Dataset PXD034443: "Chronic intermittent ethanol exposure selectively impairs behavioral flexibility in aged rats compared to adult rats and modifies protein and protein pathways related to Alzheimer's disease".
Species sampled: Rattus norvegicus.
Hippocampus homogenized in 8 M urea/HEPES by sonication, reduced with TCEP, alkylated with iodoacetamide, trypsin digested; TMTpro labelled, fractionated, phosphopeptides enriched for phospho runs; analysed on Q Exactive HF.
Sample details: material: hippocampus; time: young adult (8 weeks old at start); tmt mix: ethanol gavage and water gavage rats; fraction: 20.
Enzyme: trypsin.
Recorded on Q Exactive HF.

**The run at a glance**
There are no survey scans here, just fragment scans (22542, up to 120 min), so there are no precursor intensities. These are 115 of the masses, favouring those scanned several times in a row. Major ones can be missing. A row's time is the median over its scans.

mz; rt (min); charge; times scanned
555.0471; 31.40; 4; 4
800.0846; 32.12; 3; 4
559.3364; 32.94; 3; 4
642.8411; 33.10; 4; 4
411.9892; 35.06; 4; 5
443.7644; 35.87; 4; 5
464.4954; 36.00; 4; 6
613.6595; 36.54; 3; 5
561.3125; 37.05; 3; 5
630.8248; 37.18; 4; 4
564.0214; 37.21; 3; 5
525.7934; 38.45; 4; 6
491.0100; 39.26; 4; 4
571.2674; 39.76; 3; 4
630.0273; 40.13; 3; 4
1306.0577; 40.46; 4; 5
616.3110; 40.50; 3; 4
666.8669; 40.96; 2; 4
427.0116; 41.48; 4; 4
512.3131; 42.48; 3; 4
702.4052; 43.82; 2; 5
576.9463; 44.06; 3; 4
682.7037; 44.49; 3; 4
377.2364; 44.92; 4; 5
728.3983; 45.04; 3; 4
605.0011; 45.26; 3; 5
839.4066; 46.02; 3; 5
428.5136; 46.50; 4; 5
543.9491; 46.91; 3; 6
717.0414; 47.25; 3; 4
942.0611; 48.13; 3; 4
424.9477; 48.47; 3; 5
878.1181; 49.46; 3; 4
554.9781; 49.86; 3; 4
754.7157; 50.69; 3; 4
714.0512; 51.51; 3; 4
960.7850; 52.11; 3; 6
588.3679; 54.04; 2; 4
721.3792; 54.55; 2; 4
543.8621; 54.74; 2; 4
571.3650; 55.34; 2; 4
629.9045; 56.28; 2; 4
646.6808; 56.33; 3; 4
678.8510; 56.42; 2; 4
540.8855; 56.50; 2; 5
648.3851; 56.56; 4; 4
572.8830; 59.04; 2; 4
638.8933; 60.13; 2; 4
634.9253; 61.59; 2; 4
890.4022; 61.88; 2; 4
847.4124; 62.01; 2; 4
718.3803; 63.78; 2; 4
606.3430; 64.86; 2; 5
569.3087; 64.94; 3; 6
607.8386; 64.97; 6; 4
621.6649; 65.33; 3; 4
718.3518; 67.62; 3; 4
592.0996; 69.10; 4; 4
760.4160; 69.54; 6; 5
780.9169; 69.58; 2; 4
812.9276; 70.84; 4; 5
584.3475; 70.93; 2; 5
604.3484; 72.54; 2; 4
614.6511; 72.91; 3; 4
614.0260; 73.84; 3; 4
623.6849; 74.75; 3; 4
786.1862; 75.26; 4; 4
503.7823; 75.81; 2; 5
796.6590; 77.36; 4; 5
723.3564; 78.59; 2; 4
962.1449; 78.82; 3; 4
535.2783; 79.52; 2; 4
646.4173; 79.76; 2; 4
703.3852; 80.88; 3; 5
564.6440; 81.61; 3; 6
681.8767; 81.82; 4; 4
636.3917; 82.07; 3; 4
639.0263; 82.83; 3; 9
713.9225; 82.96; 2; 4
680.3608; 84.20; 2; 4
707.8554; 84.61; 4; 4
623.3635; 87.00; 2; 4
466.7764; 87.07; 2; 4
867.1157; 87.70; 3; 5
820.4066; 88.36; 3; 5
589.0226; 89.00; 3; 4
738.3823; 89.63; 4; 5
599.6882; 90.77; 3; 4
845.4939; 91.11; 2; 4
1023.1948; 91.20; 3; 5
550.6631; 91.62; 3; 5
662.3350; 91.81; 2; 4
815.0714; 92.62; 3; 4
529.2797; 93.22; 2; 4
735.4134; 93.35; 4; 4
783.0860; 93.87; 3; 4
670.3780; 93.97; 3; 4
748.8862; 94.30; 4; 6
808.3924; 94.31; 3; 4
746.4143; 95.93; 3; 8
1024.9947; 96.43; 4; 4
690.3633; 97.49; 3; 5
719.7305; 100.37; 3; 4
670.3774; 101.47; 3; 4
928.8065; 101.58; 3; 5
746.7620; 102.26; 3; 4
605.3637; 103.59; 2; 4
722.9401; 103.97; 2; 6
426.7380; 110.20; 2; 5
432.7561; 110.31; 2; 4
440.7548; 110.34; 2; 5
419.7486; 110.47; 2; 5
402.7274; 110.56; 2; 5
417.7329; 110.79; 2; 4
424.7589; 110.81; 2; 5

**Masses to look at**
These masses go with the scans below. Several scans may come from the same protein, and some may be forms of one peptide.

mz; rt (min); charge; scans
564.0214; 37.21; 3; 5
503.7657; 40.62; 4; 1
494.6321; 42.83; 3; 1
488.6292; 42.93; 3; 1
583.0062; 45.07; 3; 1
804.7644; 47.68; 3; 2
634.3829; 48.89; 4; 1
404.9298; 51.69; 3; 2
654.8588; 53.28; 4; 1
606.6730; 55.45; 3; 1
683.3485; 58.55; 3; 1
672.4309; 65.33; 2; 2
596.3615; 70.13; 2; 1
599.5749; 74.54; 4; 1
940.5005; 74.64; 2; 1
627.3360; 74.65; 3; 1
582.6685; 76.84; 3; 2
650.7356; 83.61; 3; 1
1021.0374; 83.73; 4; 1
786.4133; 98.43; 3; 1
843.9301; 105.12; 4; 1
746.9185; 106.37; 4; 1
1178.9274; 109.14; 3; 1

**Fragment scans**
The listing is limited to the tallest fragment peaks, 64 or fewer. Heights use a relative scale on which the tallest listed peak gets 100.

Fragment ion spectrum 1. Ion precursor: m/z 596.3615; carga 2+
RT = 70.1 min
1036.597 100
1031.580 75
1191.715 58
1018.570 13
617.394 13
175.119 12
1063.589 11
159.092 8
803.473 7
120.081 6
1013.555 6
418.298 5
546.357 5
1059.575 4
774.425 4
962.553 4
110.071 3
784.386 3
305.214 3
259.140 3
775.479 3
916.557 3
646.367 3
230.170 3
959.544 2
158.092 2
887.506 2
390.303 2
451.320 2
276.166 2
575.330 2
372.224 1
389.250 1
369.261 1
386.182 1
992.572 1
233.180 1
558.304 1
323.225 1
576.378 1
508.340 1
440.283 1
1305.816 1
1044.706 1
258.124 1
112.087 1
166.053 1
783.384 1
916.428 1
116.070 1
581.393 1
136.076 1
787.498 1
Candidate: (+304.21)-LQAWLTR
Certainty: 0.99
From: E3 ubiquitin-protein ligase UBR4 (Ubr4, Q2TL32)
Labelled peaks: 112.087 imm R-17; 158.092 y1-17; 159.092 imm W; 175.119 y1; 259.140 y2-17; 276.166 y2; 305.214 cleaved tag; 372.224 y3-17; 389.250 y3; 390.303 a1; 418.298 b1; 546.357 b2; 558.304 y4-17; 575.330 y4; 617.394 b3; 646.367 y5; 774.425 y6; 775.479 a4; 803.473 b4; 916.557 b5; 1191.715 parent

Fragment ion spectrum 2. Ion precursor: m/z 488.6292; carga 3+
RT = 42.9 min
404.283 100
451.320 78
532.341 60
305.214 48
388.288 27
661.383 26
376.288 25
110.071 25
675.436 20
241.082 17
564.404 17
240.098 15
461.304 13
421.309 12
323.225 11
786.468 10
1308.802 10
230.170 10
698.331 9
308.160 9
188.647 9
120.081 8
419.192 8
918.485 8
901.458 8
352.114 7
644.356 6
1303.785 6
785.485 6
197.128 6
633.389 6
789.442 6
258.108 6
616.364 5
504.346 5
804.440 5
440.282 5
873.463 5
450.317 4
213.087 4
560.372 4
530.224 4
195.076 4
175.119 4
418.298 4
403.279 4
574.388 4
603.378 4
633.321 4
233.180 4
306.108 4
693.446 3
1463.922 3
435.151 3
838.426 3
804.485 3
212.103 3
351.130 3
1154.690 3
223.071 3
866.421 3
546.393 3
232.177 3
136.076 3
Candidate: (+304.21)-VQEQE(-18.01)LK(+304.21)
Certainty: 0.90
From: MICOS complex subunit Mic60 (Immt, Q3KR86)
Labelled peaks: 212.103 QE(-18.01)-28 internal; 240.098 QE(-18.01) internal; 258.108 QE internal; 305.214 cleaved tag; 376.288 a1; 404.283 b1; 451.320 y1; 504.346 a2; 532.341 b2; 546.393 y2-18; 564.404 y2; 633.389 a3; 644.356 b3-17; 661.383 b3; 675.436 y3; 785.485 y4-18; 786.468 y4-17; 789.442 b4

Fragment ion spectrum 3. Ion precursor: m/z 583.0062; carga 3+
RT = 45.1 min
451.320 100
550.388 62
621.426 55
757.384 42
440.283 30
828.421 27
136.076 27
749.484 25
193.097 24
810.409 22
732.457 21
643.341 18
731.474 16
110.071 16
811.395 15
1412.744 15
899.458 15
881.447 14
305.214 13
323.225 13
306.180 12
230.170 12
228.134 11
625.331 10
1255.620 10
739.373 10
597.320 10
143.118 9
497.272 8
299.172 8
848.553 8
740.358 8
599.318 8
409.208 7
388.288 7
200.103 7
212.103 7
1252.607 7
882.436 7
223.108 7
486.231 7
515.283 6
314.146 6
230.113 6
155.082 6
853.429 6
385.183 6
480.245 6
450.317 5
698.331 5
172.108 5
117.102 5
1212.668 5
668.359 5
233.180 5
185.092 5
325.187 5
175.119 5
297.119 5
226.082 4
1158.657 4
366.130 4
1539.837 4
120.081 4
Candidate: QTITAQNAAVQAVK(+304.21)
Certainty: 0.99
From: MICOS complex subunit Mic60 (Immt, Q3KR86)
Labelled peaks: 172.108 AQ-28 internal; 200.103 AQ internal; 212.103 b2-18; 228.134 VQ internal; 230.113 b2; 299.172 AVQ internal; 305.214 cleaved tag; 314.146 AQN internal; 325.187 b3-18; 385.183 AQNA internal; 451.320 y1; 497.272 b5-18; 515.283 b5; 550.388 y2; 621.426 y3; 625.331 b6-18; 643.341 b6; 731.474 y4-18; 732.457 y4-17; 739.373 b7-18; 740.358 b7-17; 749.484 y4; 757.384 b7; 810.409 b8-18; 811.395 b8-17; 828.421 b8; 848.553 y5; 881.447 b9-18; 882.436 b9-17; 899.458 b9

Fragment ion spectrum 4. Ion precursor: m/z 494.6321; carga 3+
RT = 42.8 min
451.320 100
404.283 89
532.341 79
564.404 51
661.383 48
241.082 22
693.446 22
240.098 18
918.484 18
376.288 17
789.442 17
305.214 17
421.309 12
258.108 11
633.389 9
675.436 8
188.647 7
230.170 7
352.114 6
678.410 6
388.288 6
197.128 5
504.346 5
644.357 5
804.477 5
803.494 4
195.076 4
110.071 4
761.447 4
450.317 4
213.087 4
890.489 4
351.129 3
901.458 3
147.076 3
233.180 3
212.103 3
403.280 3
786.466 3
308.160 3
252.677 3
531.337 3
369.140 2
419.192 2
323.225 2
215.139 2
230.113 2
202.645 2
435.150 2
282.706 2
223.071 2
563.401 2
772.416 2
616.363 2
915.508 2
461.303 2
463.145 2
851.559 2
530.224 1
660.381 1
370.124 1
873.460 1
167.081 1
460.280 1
Against scan 2, the neutral mass is about 18.01 Da heavier. Recurring here: scan 2's b1, b2, b3, b4, y1 and y2. Moved by the same mass: scan 2's y3 to 693.446.
Candidate: (+304.21)-VQEQELK(+304.21)
Certainty: 0.99
From: MICOS complex subunit Mic60 (Immt, Q3KR86)
Labelled peaks: 230.113 QE-28 internal; 240.098 QE-18 internal; 258.108 QE internal; 282.706 y2^2+; 305.214 cleaved tag; 376.288 a1; 404.283 b1; 451.320 y1; 504.346 a2; 532.341 b2; 564.404 y2; 633.389 a3; 644.357 b3-17; 661.383 b3; 675.436 y3-18; 693.446 y3; 761.447 a4; 772.416 b4-17; 789.442 b4; 803.494 y4-18; 804.477 y4-17; 890.489 a5; 901.458 b5-17; 918.484 b5

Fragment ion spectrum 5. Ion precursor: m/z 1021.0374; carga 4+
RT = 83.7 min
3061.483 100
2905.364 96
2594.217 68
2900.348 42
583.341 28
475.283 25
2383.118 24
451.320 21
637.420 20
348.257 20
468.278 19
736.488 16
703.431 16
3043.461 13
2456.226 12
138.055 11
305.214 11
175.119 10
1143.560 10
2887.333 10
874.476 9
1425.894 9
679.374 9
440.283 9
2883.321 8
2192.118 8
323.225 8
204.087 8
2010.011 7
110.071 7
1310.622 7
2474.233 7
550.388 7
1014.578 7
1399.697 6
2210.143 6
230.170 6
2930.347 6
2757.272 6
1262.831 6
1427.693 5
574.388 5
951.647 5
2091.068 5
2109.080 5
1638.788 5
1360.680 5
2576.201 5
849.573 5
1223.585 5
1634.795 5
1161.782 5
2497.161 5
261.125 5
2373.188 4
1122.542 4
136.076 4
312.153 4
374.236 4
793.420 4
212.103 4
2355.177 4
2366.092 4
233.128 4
Candidate: (+304.21)-GLVEPVDVVDNGDGTHTVTYTPSQEGPYIVSVK(+304.21)
Certainty: 0.90
From: Filamin B (Flnb, A0A0G2JXT8)
Labelled peaks: 110.071 imm H; 136.076 imm Y; 305.214 cleaved tag; 312.153 PVD internal; 451.320 y1; 550.388 y2; 574.388 b3; 637.420 y3; 703.431 b4; 736.488 y4; 849.573 y5; 1014.578 b7; 2010.011 b17; 2091.068 b18-18; 2109.080 b18; 2192.118 b19-18; 2210.143 b19; 2355.177 b20-18; 2373.188 b20; 2456.226 b21-18; 2474.233 b21

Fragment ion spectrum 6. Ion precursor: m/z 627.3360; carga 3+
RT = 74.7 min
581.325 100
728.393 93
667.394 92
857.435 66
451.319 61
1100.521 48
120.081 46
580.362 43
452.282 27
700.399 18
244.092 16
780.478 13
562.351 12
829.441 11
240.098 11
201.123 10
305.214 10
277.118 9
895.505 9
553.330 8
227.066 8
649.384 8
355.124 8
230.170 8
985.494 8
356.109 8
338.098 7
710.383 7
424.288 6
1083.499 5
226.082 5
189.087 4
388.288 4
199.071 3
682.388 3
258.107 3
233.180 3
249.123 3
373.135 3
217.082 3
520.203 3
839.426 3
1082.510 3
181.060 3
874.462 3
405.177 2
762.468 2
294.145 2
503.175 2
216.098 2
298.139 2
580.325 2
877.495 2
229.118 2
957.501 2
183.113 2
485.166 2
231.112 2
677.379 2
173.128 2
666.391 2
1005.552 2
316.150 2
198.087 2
Candidate: (+304.21)-FEFEQDLSEK(+304.21)
Certainty: 0.99
From: MICOS complex subunit Mic60 (Immt, Q3KR86)
Labelled peaks: 120.081 imm F; 173.128 LS-28 internal; 183.113 LS-18 internal; 189.087 SE-28 internal; 199.071 SE-18 internal; 201.123 LS internal; 216.098 QD-28 internal; 217.082 SE internal; 229.118 DL internal; 240.098 EQ-18 internal; 244.092 QD internal; 249.123 EF-28 internal; 258.107 EQ internal; 277.118 EF internal; 298.139 DLS-18 internal; 305.214 cleaved tag; 316.150 DLS internal; 355.124 EQD-18 internal; 373.135 EQD internal; 405.177 FEQ internal; 424.288 a1; 451.319 y1; 452.282 b1; 520.203 FEQD internal; 553.330 a2; 562.351 y2-18; 580.362 y2; 581.325 b2; 649.384 y3-18; 667.394 y3; 700.399 a3; 710.383 b3-18; 728.393 b3; 762.468 y4-18; 780.478 y4; 829.441 a4; 839.426 b4-18; 857.435 b4; 877.495 y5-18; 895.505 y5; 957.501 a5; 985.494 b5; 1005.552 y6-18; 1082.510 b6-18; 1083.499 b6-17; 1100.521 b6

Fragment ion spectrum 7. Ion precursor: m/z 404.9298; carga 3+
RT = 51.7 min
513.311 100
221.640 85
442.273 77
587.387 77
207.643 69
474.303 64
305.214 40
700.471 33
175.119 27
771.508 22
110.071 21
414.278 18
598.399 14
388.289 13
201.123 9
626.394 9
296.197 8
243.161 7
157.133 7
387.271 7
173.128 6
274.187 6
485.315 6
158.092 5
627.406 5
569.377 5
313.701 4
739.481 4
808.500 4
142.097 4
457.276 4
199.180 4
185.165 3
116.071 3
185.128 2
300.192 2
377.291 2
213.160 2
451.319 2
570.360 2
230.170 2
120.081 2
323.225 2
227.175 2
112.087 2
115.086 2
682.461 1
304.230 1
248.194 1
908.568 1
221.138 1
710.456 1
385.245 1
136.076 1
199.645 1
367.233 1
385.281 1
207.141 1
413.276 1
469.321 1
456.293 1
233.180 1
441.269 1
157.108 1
Candidate: (+304.21)-HALLSLVR
Certainty: 0.99
From: E3 ubiquitin-protein ligase UBR4 (Ubr4, Q2TL32)
Labelled peaks: 110.071 imm H; 112.087 imm R-17; 157.108 y1-18; 157.133 AL-28 internal; 158.092 y1-17; 173.128 LS-28 internal; 175.119 y1; 185.128 AL internal; 185.165 LV-28 internal; 199.180 LL-28 internal; 201.123 LS internal; 213.160 LV internal; 221.640 b1^2+; 227.175 LL internal; 274.187 y2; 300.192 SLV internal; 305.214 cleaved tag; 313.701 b3^2+; 385.245 ALLS internal; 387.271 y3; 413.276 LSLV internal; 414.278 a1; 442.273 b1; 456.293 y4-18; 457.276 y4-17; 474.303 y4; 485.315 a2; 513.311 b2; 569.377 y5-18; 570.360 y5-17; 587.387 y5; 598.399 a3; 626.394 b3; 682.461 y6-18; 700.471 y6; 739.481 b4; 771.508 y7; 808.500 b5-18

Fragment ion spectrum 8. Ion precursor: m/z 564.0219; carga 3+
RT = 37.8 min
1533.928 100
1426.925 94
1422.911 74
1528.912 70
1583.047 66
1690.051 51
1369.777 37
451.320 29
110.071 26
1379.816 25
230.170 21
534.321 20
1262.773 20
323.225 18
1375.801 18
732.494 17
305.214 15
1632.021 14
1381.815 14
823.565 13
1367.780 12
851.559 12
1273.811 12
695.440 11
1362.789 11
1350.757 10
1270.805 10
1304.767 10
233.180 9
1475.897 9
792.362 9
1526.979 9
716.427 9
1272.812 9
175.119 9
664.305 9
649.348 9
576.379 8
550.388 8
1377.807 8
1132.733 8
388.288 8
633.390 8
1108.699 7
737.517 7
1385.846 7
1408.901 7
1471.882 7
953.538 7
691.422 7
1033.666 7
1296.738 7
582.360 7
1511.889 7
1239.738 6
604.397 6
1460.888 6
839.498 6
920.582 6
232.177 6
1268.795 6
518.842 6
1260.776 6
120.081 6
Candidate: (+304.21)-K(+304.21)NSGLMK(+304.21)
Certainty: 0.90
From: Cytosolic carboxypeptidase 1 (Agtpbp1, A6KAI4)
Labelled peaks: 305.214 cleaved tag; 451.320 y1; 582.360 y2; 695.440 y3; 737.517 b1; 823.565 a2; 839.498 y5; 851.559 b2; 920.582 b3-18; 953.538 y6; 1108.699 b5; 1239.738 b6; 1690.051 parent

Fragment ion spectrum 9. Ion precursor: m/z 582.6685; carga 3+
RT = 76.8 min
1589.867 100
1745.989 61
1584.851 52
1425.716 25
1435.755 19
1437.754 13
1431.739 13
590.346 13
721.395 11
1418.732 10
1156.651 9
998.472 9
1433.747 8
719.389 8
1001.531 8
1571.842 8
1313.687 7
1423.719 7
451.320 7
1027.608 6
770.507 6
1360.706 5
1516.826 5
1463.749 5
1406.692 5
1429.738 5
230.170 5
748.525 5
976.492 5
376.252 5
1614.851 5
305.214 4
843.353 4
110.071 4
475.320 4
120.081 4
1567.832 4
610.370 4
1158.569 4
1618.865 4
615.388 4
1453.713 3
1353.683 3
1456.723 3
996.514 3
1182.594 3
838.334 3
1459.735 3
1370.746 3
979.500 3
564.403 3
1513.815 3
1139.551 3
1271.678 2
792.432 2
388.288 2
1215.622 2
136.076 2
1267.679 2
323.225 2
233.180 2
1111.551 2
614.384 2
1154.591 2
Candidate: (+304.21)-AVDEAADALLK(+304.21) with a sodium ion in place of a proton (+21.982 Da) (unlocalised)
Certainty: 0.40
From: MICOS complex subunit Mic60 (Immt, Q3KR86), if the peptide is right
Labelled peaks: 305.214 cleaved tag; 376.252 b1; 451.320 y1; 475.320 b2; 564.403 y2; 590.346 b3; 719.389 b4; 748.525 y4; 998.472 b7; 1027.608 y7; 1154.591 a9; 1156.651 y8; 1182.594 b9; 1271.678 y9; 1370.746 y10; 1745.989 parent

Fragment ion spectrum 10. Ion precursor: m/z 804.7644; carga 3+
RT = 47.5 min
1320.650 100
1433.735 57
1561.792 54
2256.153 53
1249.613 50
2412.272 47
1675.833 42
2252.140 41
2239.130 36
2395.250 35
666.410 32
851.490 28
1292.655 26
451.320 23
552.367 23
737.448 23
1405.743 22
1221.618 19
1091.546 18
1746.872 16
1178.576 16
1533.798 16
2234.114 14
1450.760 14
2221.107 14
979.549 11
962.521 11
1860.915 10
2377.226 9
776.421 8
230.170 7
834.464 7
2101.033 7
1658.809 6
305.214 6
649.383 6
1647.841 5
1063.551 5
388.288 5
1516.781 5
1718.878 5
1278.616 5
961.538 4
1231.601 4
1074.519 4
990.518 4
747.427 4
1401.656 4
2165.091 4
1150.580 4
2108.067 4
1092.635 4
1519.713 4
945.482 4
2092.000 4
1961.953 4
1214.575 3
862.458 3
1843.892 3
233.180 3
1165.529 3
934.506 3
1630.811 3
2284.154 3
Candidate: (+304.21)-GREEWESAALQNANTK(+304.21)
Certainty: 0.99
From: E3 ubiquitin-protein ligase UBR4 (Ubr4, Q2TL32)
Labelled peaks: 305.214 cleaved tag; 451.320 y1; 552.367 y2; 649.383 y3-17; 666.410 y3; 737.448 y4; 776.421 b4; 834.464 y5-17; 851.490 y5; 945.482 b5-17; 961.538 y6-18; 962.521 y6-17; 979.549 y6; 1063.551 a6; 1074.519 b6-17; 1091.546 b6; 1092.635 y7; 1150.580 a7; 1178.576 b7; 1221.618 a8; 1231.601 b8-18; 1249.613 b8; 1292.655 a9; 1320.650 b9; 1405.743 a10; 1433.735 b10; 1533.798 a11; 1561.792 b11; 1647.841 a12; 1658.809 b12-17; 1675.833 b12; 1718.878 a13; 1746.872 b13; 1843.892 b14-17; 1860.915 b14; 1961.953 b15; 2412.272 parent

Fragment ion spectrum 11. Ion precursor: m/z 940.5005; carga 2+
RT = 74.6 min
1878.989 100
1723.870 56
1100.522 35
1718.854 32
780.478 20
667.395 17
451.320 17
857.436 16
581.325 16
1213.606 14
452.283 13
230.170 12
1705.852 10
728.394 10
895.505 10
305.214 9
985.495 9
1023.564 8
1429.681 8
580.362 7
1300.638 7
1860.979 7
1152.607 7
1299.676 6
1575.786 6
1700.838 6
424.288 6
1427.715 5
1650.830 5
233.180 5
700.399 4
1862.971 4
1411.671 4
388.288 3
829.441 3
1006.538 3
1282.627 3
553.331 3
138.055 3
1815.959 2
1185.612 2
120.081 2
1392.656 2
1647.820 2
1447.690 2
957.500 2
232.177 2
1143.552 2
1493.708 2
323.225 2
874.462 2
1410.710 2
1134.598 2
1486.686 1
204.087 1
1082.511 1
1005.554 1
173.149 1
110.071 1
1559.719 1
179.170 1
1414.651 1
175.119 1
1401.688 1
Same neutral mass as scan 6, at another charge and at about the same time. The peaks in common include that scan's b4, b5, b6, y1, y2, y3, y4 and y5.
Candidate: (+304.21)-FEFEQDLSEK(+304.21)
Certainty: 0.99
From: MICOS complex subunit Mic60 (Immt, Q3KR86)
Labelled peaks: 120.081 imm F; 305.214 cleaved tag; 424.288 a1; 451.320 y1; 452.283 b1; 553.331 a2; 580.362 y2; 581.325 b2; 667.395 y3; 700.399 a3; 728.394 b3; 780.478 y4; 829.441 a4; 857.436 b4; 895.505 y5; 957.500 a5; 985.495 b5; 1005.554 y6-18; 1006.538 y6-17; 1023.564 y6; 1082.511 b6-18; 1100.522 b6; 1134.598 y7-18; 1152.607 y7; 1185.612 a7; 1213.606 b7; 1282.627 b8-18; 1299.676 y8; 1300.638 b8; 1401.688 a9; 1410.710 y9-18; 1411.671 b9-18; 1429.681 b9

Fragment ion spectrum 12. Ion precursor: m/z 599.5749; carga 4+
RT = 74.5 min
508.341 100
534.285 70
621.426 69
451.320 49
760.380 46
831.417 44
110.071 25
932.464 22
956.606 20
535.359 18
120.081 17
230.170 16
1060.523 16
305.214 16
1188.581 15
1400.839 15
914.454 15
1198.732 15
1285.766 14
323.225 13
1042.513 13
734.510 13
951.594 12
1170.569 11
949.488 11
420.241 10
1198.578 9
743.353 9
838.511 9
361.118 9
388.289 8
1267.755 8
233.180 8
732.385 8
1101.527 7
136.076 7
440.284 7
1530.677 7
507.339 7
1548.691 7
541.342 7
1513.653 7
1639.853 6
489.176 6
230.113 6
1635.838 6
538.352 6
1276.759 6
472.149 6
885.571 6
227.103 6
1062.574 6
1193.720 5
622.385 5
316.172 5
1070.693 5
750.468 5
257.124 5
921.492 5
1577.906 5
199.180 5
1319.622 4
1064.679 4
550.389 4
Candidate: (+304.21)-DNPEATQQMNDLIIGK(+304.21)
Certainty: 0.99
From: E3 ubiquitin-protein ligase UBR4 (Ubr4, Q2TL32)
Labelled peaks: 227.103 PE internal; 230.113 TQ internal; 257.124 QQ internal; 305.214 cleaved tag; 361.118 MND internal; 420.241 b1; 451.320 y1; 489.176 QMND internal; 508.341 y2; 534.285 b2; 621.426 y3; 732.385 a4; 734.510 y4; 743.353 b4-17; 760.380 b4; 831.417 b5; 914.454 b6-18; 932.464 b6; 1042.513 b7-18; 1060.523 b7; 1170.569 b8-18; 1188.581 b8; 1319.622 b9; 1530.677 b11-18; 1548.691 b11

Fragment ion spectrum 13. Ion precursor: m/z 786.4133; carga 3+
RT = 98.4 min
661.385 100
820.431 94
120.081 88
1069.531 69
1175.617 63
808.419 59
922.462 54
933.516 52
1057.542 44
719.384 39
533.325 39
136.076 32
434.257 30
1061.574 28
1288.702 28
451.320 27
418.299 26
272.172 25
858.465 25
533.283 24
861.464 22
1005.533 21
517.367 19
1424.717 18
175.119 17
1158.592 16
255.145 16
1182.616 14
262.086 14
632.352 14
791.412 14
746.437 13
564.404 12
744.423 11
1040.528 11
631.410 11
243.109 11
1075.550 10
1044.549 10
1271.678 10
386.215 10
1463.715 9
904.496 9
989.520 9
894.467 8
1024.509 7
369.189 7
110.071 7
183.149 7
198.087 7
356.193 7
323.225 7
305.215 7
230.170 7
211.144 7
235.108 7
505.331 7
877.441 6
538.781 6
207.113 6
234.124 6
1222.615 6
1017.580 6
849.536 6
Candidate: (+304.21)-EVQM(+15.99)NFLNQLTSVFNPR
Certainty: 0.99
From: E3 ubiquitin-protein ligase UBR4 (Ubr4, Q2TL32)
Labelled peaks: 120.081 imm F; 175.119 y1; 243.109 NQ internal; 255.145 y2-17; 262.086 M(+15.99)N internal; 272.172 y2; 305.215 cleaved tag; 356.193 LNQ internal; 369.189 y3-17; 386.215 y3; 434.257 b1; 505.331 a2; 533.283 y4; 533.325 b2; 632.352 y5; 661.385 b3; 719.384 y6; 744.423 b4-64; 808.419 b4; 820.431 y7; 858.465 b5-64; 894.467 a5; 922.462 b5; 933.516 y8; 1005.533 b6-64; 1044.549 y9-17; 1061.574 y9; 1069.531 b6; 1158.592 y10-17; 1175.617 y10; 1182.616 b7; 1271.678 y11-17; 1288.702 y11; 1424.717 b9

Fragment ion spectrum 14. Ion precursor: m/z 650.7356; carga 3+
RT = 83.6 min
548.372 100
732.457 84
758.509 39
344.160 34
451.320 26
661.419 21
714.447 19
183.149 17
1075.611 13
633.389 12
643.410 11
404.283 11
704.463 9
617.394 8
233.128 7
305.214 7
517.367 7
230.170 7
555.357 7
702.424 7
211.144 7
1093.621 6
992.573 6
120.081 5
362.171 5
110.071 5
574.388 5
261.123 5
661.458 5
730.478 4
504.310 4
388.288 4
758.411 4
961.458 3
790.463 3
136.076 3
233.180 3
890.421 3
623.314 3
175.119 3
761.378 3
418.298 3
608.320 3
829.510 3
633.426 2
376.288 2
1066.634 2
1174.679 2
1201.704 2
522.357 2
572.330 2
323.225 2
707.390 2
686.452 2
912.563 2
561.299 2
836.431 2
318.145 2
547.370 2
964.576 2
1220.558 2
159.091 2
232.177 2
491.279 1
Candidate: (+304.21)-VLGSAPYTVPLPK(+304.21)
Certainty: 0.99
From: MICOS complex subunit Mic60 (Immt, Q3KR86)
Labelled peaks: 136.076 imm Y; 183.149 PL-28 internal; 211.144 PL internal; 233.128 PY-28 internal; 261.123 PY internal; 305.214 cleaved tag; 344.160 PYT-18 internal; 362.171 PYT internal; 376.288 a1; 404.283 b1; 451.320 y1; 517.367 b2; 548.372 y2; 574.388 b3; 633.426 a4; 643.410 b4-18; 661.419 b4; 661.458 y3; 704.463 a5; 714.447 b5-18; 732.457 b5; 758.509 y4; 829.510 b6; 964.576 a7; 992.573 b7; 1075.611 b8-18; 1093.621 b8; 1174.679 b9-18; 1201.704 y8-17

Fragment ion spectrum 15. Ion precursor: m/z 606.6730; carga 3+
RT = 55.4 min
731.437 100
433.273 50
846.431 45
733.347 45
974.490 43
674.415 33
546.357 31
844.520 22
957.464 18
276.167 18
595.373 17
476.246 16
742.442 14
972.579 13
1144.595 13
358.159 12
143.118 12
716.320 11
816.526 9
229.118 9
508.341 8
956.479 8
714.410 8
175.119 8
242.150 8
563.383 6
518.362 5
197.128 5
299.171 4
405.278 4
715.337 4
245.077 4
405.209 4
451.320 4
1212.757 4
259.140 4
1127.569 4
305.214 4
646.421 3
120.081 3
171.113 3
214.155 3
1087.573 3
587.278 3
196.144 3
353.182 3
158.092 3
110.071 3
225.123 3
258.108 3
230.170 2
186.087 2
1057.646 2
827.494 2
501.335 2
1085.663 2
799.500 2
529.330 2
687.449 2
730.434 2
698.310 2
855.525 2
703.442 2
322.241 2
Candidate: (+304.21)-QLQGIQIQEAETR
Certainty: 0.99
From: Rab GTPase-binding effector protein 1 (Rabep1, O35550)
Labelled peaks: 143.118 GI-28 internal; 158.092 y1-17; 171.113 GI internal; 175.119 y1; 186.087 QG internal; 214.155 LQ-28 internal; 242.150 LQ internal; 258.108 QE internal; 259.140 y2-17; 276.167 y2; 299.171 LQG internal; 305.214 cleaved tag; 405.209 y3; 405.278 a1; 433.273 b1; 476.246 y4; 518.362 a2; 529.330 b2-17; 546.357 b2; 587.278 y5-18; 646.421 a3; 674.415 b3; 703.442 a4; 714.410 b4-17; 715.337 y6-18; 716.320 y6-17; 731.437 b4; 733.347 y6; 816.526 a5; 827.494 b5-17; 844.520 b5; 846.431 y7; 956.479 y8-18; 957.464 y8-17; 972.579 b6; 974.490 y8; 1085.663 b7; 1087.573 y9; 1127.569 y10-17; 1144.595 y10

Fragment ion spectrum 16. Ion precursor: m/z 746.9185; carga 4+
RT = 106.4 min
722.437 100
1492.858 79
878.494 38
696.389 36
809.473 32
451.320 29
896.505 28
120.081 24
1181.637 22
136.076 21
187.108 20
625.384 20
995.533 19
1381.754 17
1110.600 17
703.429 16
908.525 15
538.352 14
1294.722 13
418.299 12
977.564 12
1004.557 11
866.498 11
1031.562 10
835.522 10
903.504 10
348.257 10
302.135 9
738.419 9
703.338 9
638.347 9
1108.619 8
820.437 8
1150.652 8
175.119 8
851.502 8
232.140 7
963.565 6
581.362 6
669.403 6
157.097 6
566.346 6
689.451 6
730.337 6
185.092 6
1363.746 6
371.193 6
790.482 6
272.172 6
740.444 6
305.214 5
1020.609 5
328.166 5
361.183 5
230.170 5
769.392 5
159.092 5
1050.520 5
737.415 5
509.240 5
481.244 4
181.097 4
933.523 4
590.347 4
Candidate: (+304.21)-IYDLSVDALSPTFYFLLPSSK(+304.21)
Certainty: 0.99
From: E3 ubiquitin-protein ligase UBR4 (Ubr4, Q2TL32)
Labelled peaks: 120.081 imm F; 136.076 imm Y; 157.097 SP-28 internal; 185.092 SP internal; 187.108 SV internal; 302.135 SVD internal; 305.214 cleaved tag; 418.299 b1; 451.320 y1; 509.240 PTFY internal; 538.352 y2; 581.362 b2; 625.384 y3; 696.389 b3; 722.437 y4; 769.392 PTFYFL internal; 809.473 b4; 835.522 y5; 878.494 b5-18; 896.505 b5; 977.564 b6-18; 1110.600 b7; 1181.637 b8; 1294.722 b9; 1363.746 b10-18; 1381.754 b10
Probable co-eluting peptide: (+304.21)-VADLYELVQYAGNIIPR (3+, m/z 746.75): 175.119 y1; 272.172 y2; 590.347 b3; 669.403 y6; 703.429 b4; 740.444 y7; 866.498 b5; 903.504 y8; 995.533 b6; 1031.562 y9; 1108.619 b7

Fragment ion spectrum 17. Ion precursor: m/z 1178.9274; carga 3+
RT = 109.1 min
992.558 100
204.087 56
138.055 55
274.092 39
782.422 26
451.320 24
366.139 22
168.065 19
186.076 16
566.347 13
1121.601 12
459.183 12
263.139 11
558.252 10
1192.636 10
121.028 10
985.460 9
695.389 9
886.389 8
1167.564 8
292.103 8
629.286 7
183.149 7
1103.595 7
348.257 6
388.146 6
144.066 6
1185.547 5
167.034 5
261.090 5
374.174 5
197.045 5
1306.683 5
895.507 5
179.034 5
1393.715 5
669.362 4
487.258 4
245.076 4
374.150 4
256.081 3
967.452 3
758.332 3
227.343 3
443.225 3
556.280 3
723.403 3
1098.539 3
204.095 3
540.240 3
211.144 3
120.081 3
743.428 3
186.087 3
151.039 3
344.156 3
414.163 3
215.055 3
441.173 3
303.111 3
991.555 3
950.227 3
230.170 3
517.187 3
Candidate: DSGGAAVAEQVLSIMEIILDESNAEPLSEDK(+304.21)
Certainty: 0.99
From: E3 ubiquitin-protein ligase UBR4 (Ubr4, Q2TL32)
Labelled peaks: 183.149 PL-28 internal; 186.087 NA internal; 211.144 PL internal; 245.076 DE internal; 261.090 ME internal; 374.174 IME internal; 388.146 b5; 441.173 b6-18; 451.320 y1; 459.183 b6; 487.258 IMEI internal; 540.240 b7-18; 558.252 b7; 566.347 y2; 629.286 b8; 695.389 y3; 758.332 b9; 782.422 y4; 886.389 b10; 895.507 y5; 967.452 b11-18; 985.460 b11; 992.558 y6; 1098.539 b12; 1103.595 y7-18; 1121.601 y7; 1167.564 b13-18; 1192.636 y8; 1306.683 y9; 1393.715 y10

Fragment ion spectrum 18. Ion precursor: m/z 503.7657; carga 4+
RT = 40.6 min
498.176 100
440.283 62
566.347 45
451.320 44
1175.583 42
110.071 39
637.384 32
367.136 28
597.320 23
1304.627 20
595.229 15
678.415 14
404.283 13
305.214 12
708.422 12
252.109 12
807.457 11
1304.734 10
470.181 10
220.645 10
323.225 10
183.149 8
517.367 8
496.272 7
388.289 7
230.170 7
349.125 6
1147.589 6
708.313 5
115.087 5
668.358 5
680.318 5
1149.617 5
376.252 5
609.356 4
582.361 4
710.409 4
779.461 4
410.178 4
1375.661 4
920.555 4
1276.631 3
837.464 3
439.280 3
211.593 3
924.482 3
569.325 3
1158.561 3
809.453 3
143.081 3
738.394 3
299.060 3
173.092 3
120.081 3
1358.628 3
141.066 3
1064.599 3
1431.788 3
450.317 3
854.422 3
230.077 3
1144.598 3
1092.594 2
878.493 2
Candidate: (+304.21)-HNDMPIYEAADK(+304.21)
Certainty: 0.90
From: E3 ubiquitin-protein ligase UBR4 (Ubr4, Q2TL32)
Labelled peaks: 110.071 imm H; 305.214 cleaved tag; 451.320 y1; 566.347 y2; 597.320 y8-17^2+; 637.384 y3; 708.422 y4; 837.464 y5; 1147.589 a7; 1158.561 b7-17; 1175.583 b7; 1276.631 a8; 1304.627 b8; 1358.628 b9-17; 1375.661 b9

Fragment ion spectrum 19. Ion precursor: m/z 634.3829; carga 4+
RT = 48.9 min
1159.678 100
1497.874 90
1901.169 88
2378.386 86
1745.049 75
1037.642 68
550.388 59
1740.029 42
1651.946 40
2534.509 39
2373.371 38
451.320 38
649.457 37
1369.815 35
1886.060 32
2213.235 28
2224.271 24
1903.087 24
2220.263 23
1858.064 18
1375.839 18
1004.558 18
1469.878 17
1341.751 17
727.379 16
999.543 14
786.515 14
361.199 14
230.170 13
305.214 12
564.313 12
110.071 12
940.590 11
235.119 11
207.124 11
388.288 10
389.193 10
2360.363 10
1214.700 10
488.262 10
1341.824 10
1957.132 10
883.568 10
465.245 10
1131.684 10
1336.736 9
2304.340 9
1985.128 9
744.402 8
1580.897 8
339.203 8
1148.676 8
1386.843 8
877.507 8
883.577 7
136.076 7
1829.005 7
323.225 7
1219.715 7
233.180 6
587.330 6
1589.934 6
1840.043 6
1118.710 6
Candidate: (+304.21)-C(+57.02)VYK(+304.21)PLQPGPHVVK(+304.21)
Certainty: 0.99
From: Filamin B (Flnb, A0A0G2JXT8)
Labelled peaks: 110.071 imm H; 136.076 imm Y; 207.124 PH-28 internal; 235.119 PH internal; 305.214 cleaved tag; 339.203 PLQ internal; 389.193 PGPH internal; 451.320 y1; 465.245 b1; 488.262 PGPHV internal; 550.388 y2; 564.313 b2; 587.330 PGPHVV internal; 649.457 y3; 727.379 b3; 786.515 y4; 883.568 y5; 940.590 y6; 1037.642 y7; 1131.684 a4; 1148.676 y8-17; 1159.678 b4; 1341.824 a6; 1369.815 b6; 1375.839 y10; 1469.878 a7; 1497.874 b7; 1651.946 b9; 1858.064 a11; 1886.060 b11; 1957.132 a12; 1985.128 b12; 2534.509 parent

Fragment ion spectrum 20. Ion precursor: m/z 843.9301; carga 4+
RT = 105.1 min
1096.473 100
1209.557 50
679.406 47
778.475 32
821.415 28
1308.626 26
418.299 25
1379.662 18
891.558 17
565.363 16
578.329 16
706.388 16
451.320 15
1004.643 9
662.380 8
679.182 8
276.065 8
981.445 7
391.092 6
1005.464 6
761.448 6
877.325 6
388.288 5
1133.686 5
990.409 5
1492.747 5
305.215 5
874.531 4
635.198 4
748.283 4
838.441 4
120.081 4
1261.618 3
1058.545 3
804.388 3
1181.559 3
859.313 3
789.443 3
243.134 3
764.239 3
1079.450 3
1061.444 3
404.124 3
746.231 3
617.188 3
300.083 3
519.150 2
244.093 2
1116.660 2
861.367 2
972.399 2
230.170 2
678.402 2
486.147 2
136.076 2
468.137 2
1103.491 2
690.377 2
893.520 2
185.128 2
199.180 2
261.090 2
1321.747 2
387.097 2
Candidate: (+304.21)-IC(+57.02)QDC(+57.02)DLVALLEDDSGMELLVNNK(+304.21)
Certainty: 0.99
From: E3 ubiquitin-protein ligase UBR4 (Ubr4, Q2TL32)
Labelled peaks: 185.128 AL internal; 243.134 LE internal; 244.093 QD internal; 261.090 ME internal; 276.065 DC(+57.02) internal; 305.215 cleaved tag; 391.092 DC(+57.02)D internal; 404.124 C(+57.02)QD internal; 418.299 b1; 451.320 y1; 519.150 QDC(+57.02)D internal; 565.363 y2; 578.329 b2; 662.380 y3-17; 679.406 y3; 706.388 b3; 761.448 y4-17; 778.475 y4; 804.388 b4-17; 821.415 b4; 874.531 y5-17; 891.558 y5; 981.445 b5; 1004.643 y6; 1079.450 b6-17; 1096.473 b6; 1116.660 y7-17; 1133.686 y7; 1181.559 a7; 1209.557 b7; 1308.626 b8; 1321.747 y9; 1379.662 b9; 1492.747 b10

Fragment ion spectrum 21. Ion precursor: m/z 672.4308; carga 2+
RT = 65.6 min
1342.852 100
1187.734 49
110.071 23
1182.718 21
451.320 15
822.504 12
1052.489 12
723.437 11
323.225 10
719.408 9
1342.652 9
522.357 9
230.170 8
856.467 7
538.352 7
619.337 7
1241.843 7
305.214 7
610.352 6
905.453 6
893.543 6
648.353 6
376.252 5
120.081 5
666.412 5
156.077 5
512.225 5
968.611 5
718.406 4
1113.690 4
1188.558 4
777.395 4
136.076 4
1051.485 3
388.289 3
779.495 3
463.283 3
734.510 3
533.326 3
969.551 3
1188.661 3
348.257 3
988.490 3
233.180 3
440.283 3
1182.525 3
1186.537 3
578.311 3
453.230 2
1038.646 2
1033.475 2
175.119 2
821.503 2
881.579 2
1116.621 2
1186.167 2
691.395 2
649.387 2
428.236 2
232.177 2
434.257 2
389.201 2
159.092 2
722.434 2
Candidate: (+304.21)-ASFLVAK(+304.21)
Certainty: 0.99
From: Cytosolic carboxypeptidase 1 (Agtpbp1, A6KAI4)
Labelled peaks: 120.081 imm F; 305.214 cleaved tag; 348.257 a1; 376.252 b1; 451.320 y1; 463.283 b2; 522.357 y2; 610.352 b3; 723.437 b4; 734.510 y4; 822.504 b5; 881.579 y5; 893.543 b6; 968.611 y6

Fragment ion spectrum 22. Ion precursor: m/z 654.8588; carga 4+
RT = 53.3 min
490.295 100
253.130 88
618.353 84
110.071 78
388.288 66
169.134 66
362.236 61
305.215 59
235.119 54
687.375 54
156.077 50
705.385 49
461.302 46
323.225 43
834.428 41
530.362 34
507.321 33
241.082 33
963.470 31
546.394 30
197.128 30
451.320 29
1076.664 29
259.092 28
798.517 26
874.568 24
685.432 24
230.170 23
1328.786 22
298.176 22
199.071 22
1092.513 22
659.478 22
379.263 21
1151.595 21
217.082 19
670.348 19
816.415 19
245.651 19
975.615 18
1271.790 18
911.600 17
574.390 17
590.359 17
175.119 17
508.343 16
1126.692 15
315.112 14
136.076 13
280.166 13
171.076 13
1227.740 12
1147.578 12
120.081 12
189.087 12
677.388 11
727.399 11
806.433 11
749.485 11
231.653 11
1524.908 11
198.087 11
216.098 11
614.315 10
Candidate: (+304.21)-GQQSEEEPVTTSQLLK(+304.21)PH
Certainty: 0.99
From: E3 ubiquitin-protein ligase UBR4 (Ubr4, Q2TL32)
Labelled peaks: 110.071 imm H; 156.077 y1; 169.134 PV-28 internal; 171.076 TS-18 internal; 189.087 TS internal; 197.128 PV internal; 198.087 QS-18 internal; 199.071 SE-18 internal; 216.098 QS internal; 217.082 SE internal; 235.119 y2-18; 241.082 EE-18 internal; 253.130 y2; 259.092 EE internal; 280.166 PVT-18 internal; 298.176 PVT internal; 305.215 cleaved tag; 362.236 b1; 490.295 b2; 530.362 K(+304.21)P internal; 546.394 LK(+304.21) internal; 590.359 a3; 614.315 PVTTSQ internal; 618.353 b3; 659.478 LLK(+304.21) internal; 677.388 a4; 685.432 y3; 687.375 b4-18; 705.385 b4; 798.517 y4; 806.433 a5; 816.415 b5-18; 834.428 b5; 911.600 y5; 963.470 b6; 1092.513 b7; 1126.692 y7; 1227.740 y8; 1328.786 y9; 1524.908 y11

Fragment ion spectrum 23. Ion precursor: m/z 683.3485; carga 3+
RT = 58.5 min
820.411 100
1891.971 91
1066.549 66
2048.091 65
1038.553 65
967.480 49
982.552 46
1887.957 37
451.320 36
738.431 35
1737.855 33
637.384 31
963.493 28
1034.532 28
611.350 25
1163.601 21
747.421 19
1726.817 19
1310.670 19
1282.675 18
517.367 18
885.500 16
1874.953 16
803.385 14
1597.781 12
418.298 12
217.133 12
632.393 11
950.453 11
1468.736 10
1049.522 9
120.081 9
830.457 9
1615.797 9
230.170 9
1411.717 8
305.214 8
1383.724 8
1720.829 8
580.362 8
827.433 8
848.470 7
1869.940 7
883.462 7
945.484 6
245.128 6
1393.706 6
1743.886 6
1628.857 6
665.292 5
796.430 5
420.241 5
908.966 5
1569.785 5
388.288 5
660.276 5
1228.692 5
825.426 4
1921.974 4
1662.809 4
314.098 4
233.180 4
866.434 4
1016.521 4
Candidate: (+304.21)-LVDDTDAMSNAC(+57.02)K(+304.21)
Certainty: 0.99
From: Leptin receptor overlapping transcript-like 1 (Leprotl1, Q6PDU4)
Labelled peaks: 305.214 cleaved tag; 418.298 b1; 451.320 y1; 517.367 b2; 611.350 y2; 632.393 b3; 747.421 b4; 796.430 y4; 830.457 b5-18; 848.470 b5; 866.434 y5-17; 883.462 y5; 945.484 b6-18; 963.493 b6; 1016.521 b7-18; 1034.532 b7

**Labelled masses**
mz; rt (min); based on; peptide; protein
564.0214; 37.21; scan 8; (+304.21)-K(+304.21)NSGLMK(+304.21); Agtpbp1
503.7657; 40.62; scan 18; (+304.21)-HNDMPIYEAADK(+304.21); Ubr4
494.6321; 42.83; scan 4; (+304.21)-VQEQELK(+304.21); Immt
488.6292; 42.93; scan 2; (+304.21)-VQEQE(-18.01)LK(+304.21); Immt
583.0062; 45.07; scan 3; QTITAQNAAVQAVK(+304.21); Immt
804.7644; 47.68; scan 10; (+304.21)-GREEWESAALQNANTK(+304.21); Ubr4
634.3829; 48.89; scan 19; (+304.21)-C(+57.02)VYK(+304.21)PLQPGPHVVK(+304.21); Flnb
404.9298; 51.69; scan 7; (+304.21)-HALLSLVR; Ubr4
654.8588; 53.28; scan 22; (+304.21)-GQQSEEEPVTTSQLLK(+304.21)PH; Ubr4
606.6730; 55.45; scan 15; (+304.21)-QLQGIQIQEAETR; Rabep1
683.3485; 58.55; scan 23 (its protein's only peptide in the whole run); (+304.21)-LVDDTDAMSNAC(+57.02)K(+304.21); Leprotl1 (rests on one peptide)
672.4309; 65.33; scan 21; (+304.21)-ASFLVAK(+304.21); Agtpbp1
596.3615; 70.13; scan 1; (+304.21)-LQAWLTR; Ubr4
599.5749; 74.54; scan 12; (+304.21)-DNPEATQQMNDLIIGK(+304.21); Ubr4
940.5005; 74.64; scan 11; (+304.21)-FEFEQDLSEK(+304.21); Immt
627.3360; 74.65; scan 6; (+304.21)-FEFEQDLSEK(+304.21); Immt
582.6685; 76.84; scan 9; (+304.21)-AVDEAADALLK(+304.21) with a sodium ion in place of a proton (+21.982 Da); the site is not settled (only a guess); Immt, if the peptide is right
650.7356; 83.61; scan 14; (+304.21)-VLGSAPYTVPLPK(+304.21); Immt
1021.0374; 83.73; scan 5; (+304.21)-GLVEPVDVVDNGDGTHTVTYTPSQEGPYIVSVK(+304.21); Flnb
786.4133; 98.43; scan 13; (+304.21)-EVQM(+15.99)NFLNQLTSVFNPR; Ubr4
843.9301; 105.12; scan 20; (+304.21)-IC(+57.02)QDC(+57.02)DLVALLEDDSGMELLVNNK(+304.21); Ubr4
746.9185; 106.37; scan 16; (+304.21)-IYDLSVDALSPTFYFLLPSSK(+304.21); Ubr4
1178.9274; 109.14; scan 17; DSGGAAVAEQVLSIMEIILDESNAEPLSEDK(+304.21); Ubr4

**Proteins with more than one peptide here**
- Scans 1, 7, 10, 12, 13, 16, 17, 18, 20 and 22: 10 peptides of E3 ubiquitin-protein ligase UBR4 (Ubr4, Q2TL32). These scans cover residues 188-204, 1287-1294, 1465-1471, 2025-2045, 3123-3140, 3946-3961, 4401-4424, 4563-4593, 4911-4926 and 5140-5151 of its 5194 residues.
- Scans 2, 3, 4, 6, 11 and 14: 4 peptides of MICOS complex subunit Mic60 (Immt, Q3KR86). These scans cover residues 89-101, 189-202 and 452-468 of its 609 residues. Scan 9 may belong here too.
- Scans 5 and 19: 2 peptides of Filamin B (Flnb, A0A0G2JXT8). These scans cover residues 416-429 and 1464-1496 of its 2602 residues.
- Scans 8 and 21: 2 peptides of Cytosolic carboxypeptidase 1 (Agtpbp1, A6KAI4). These scans cover residues 102-108 and 215-221 of its 1219 residues.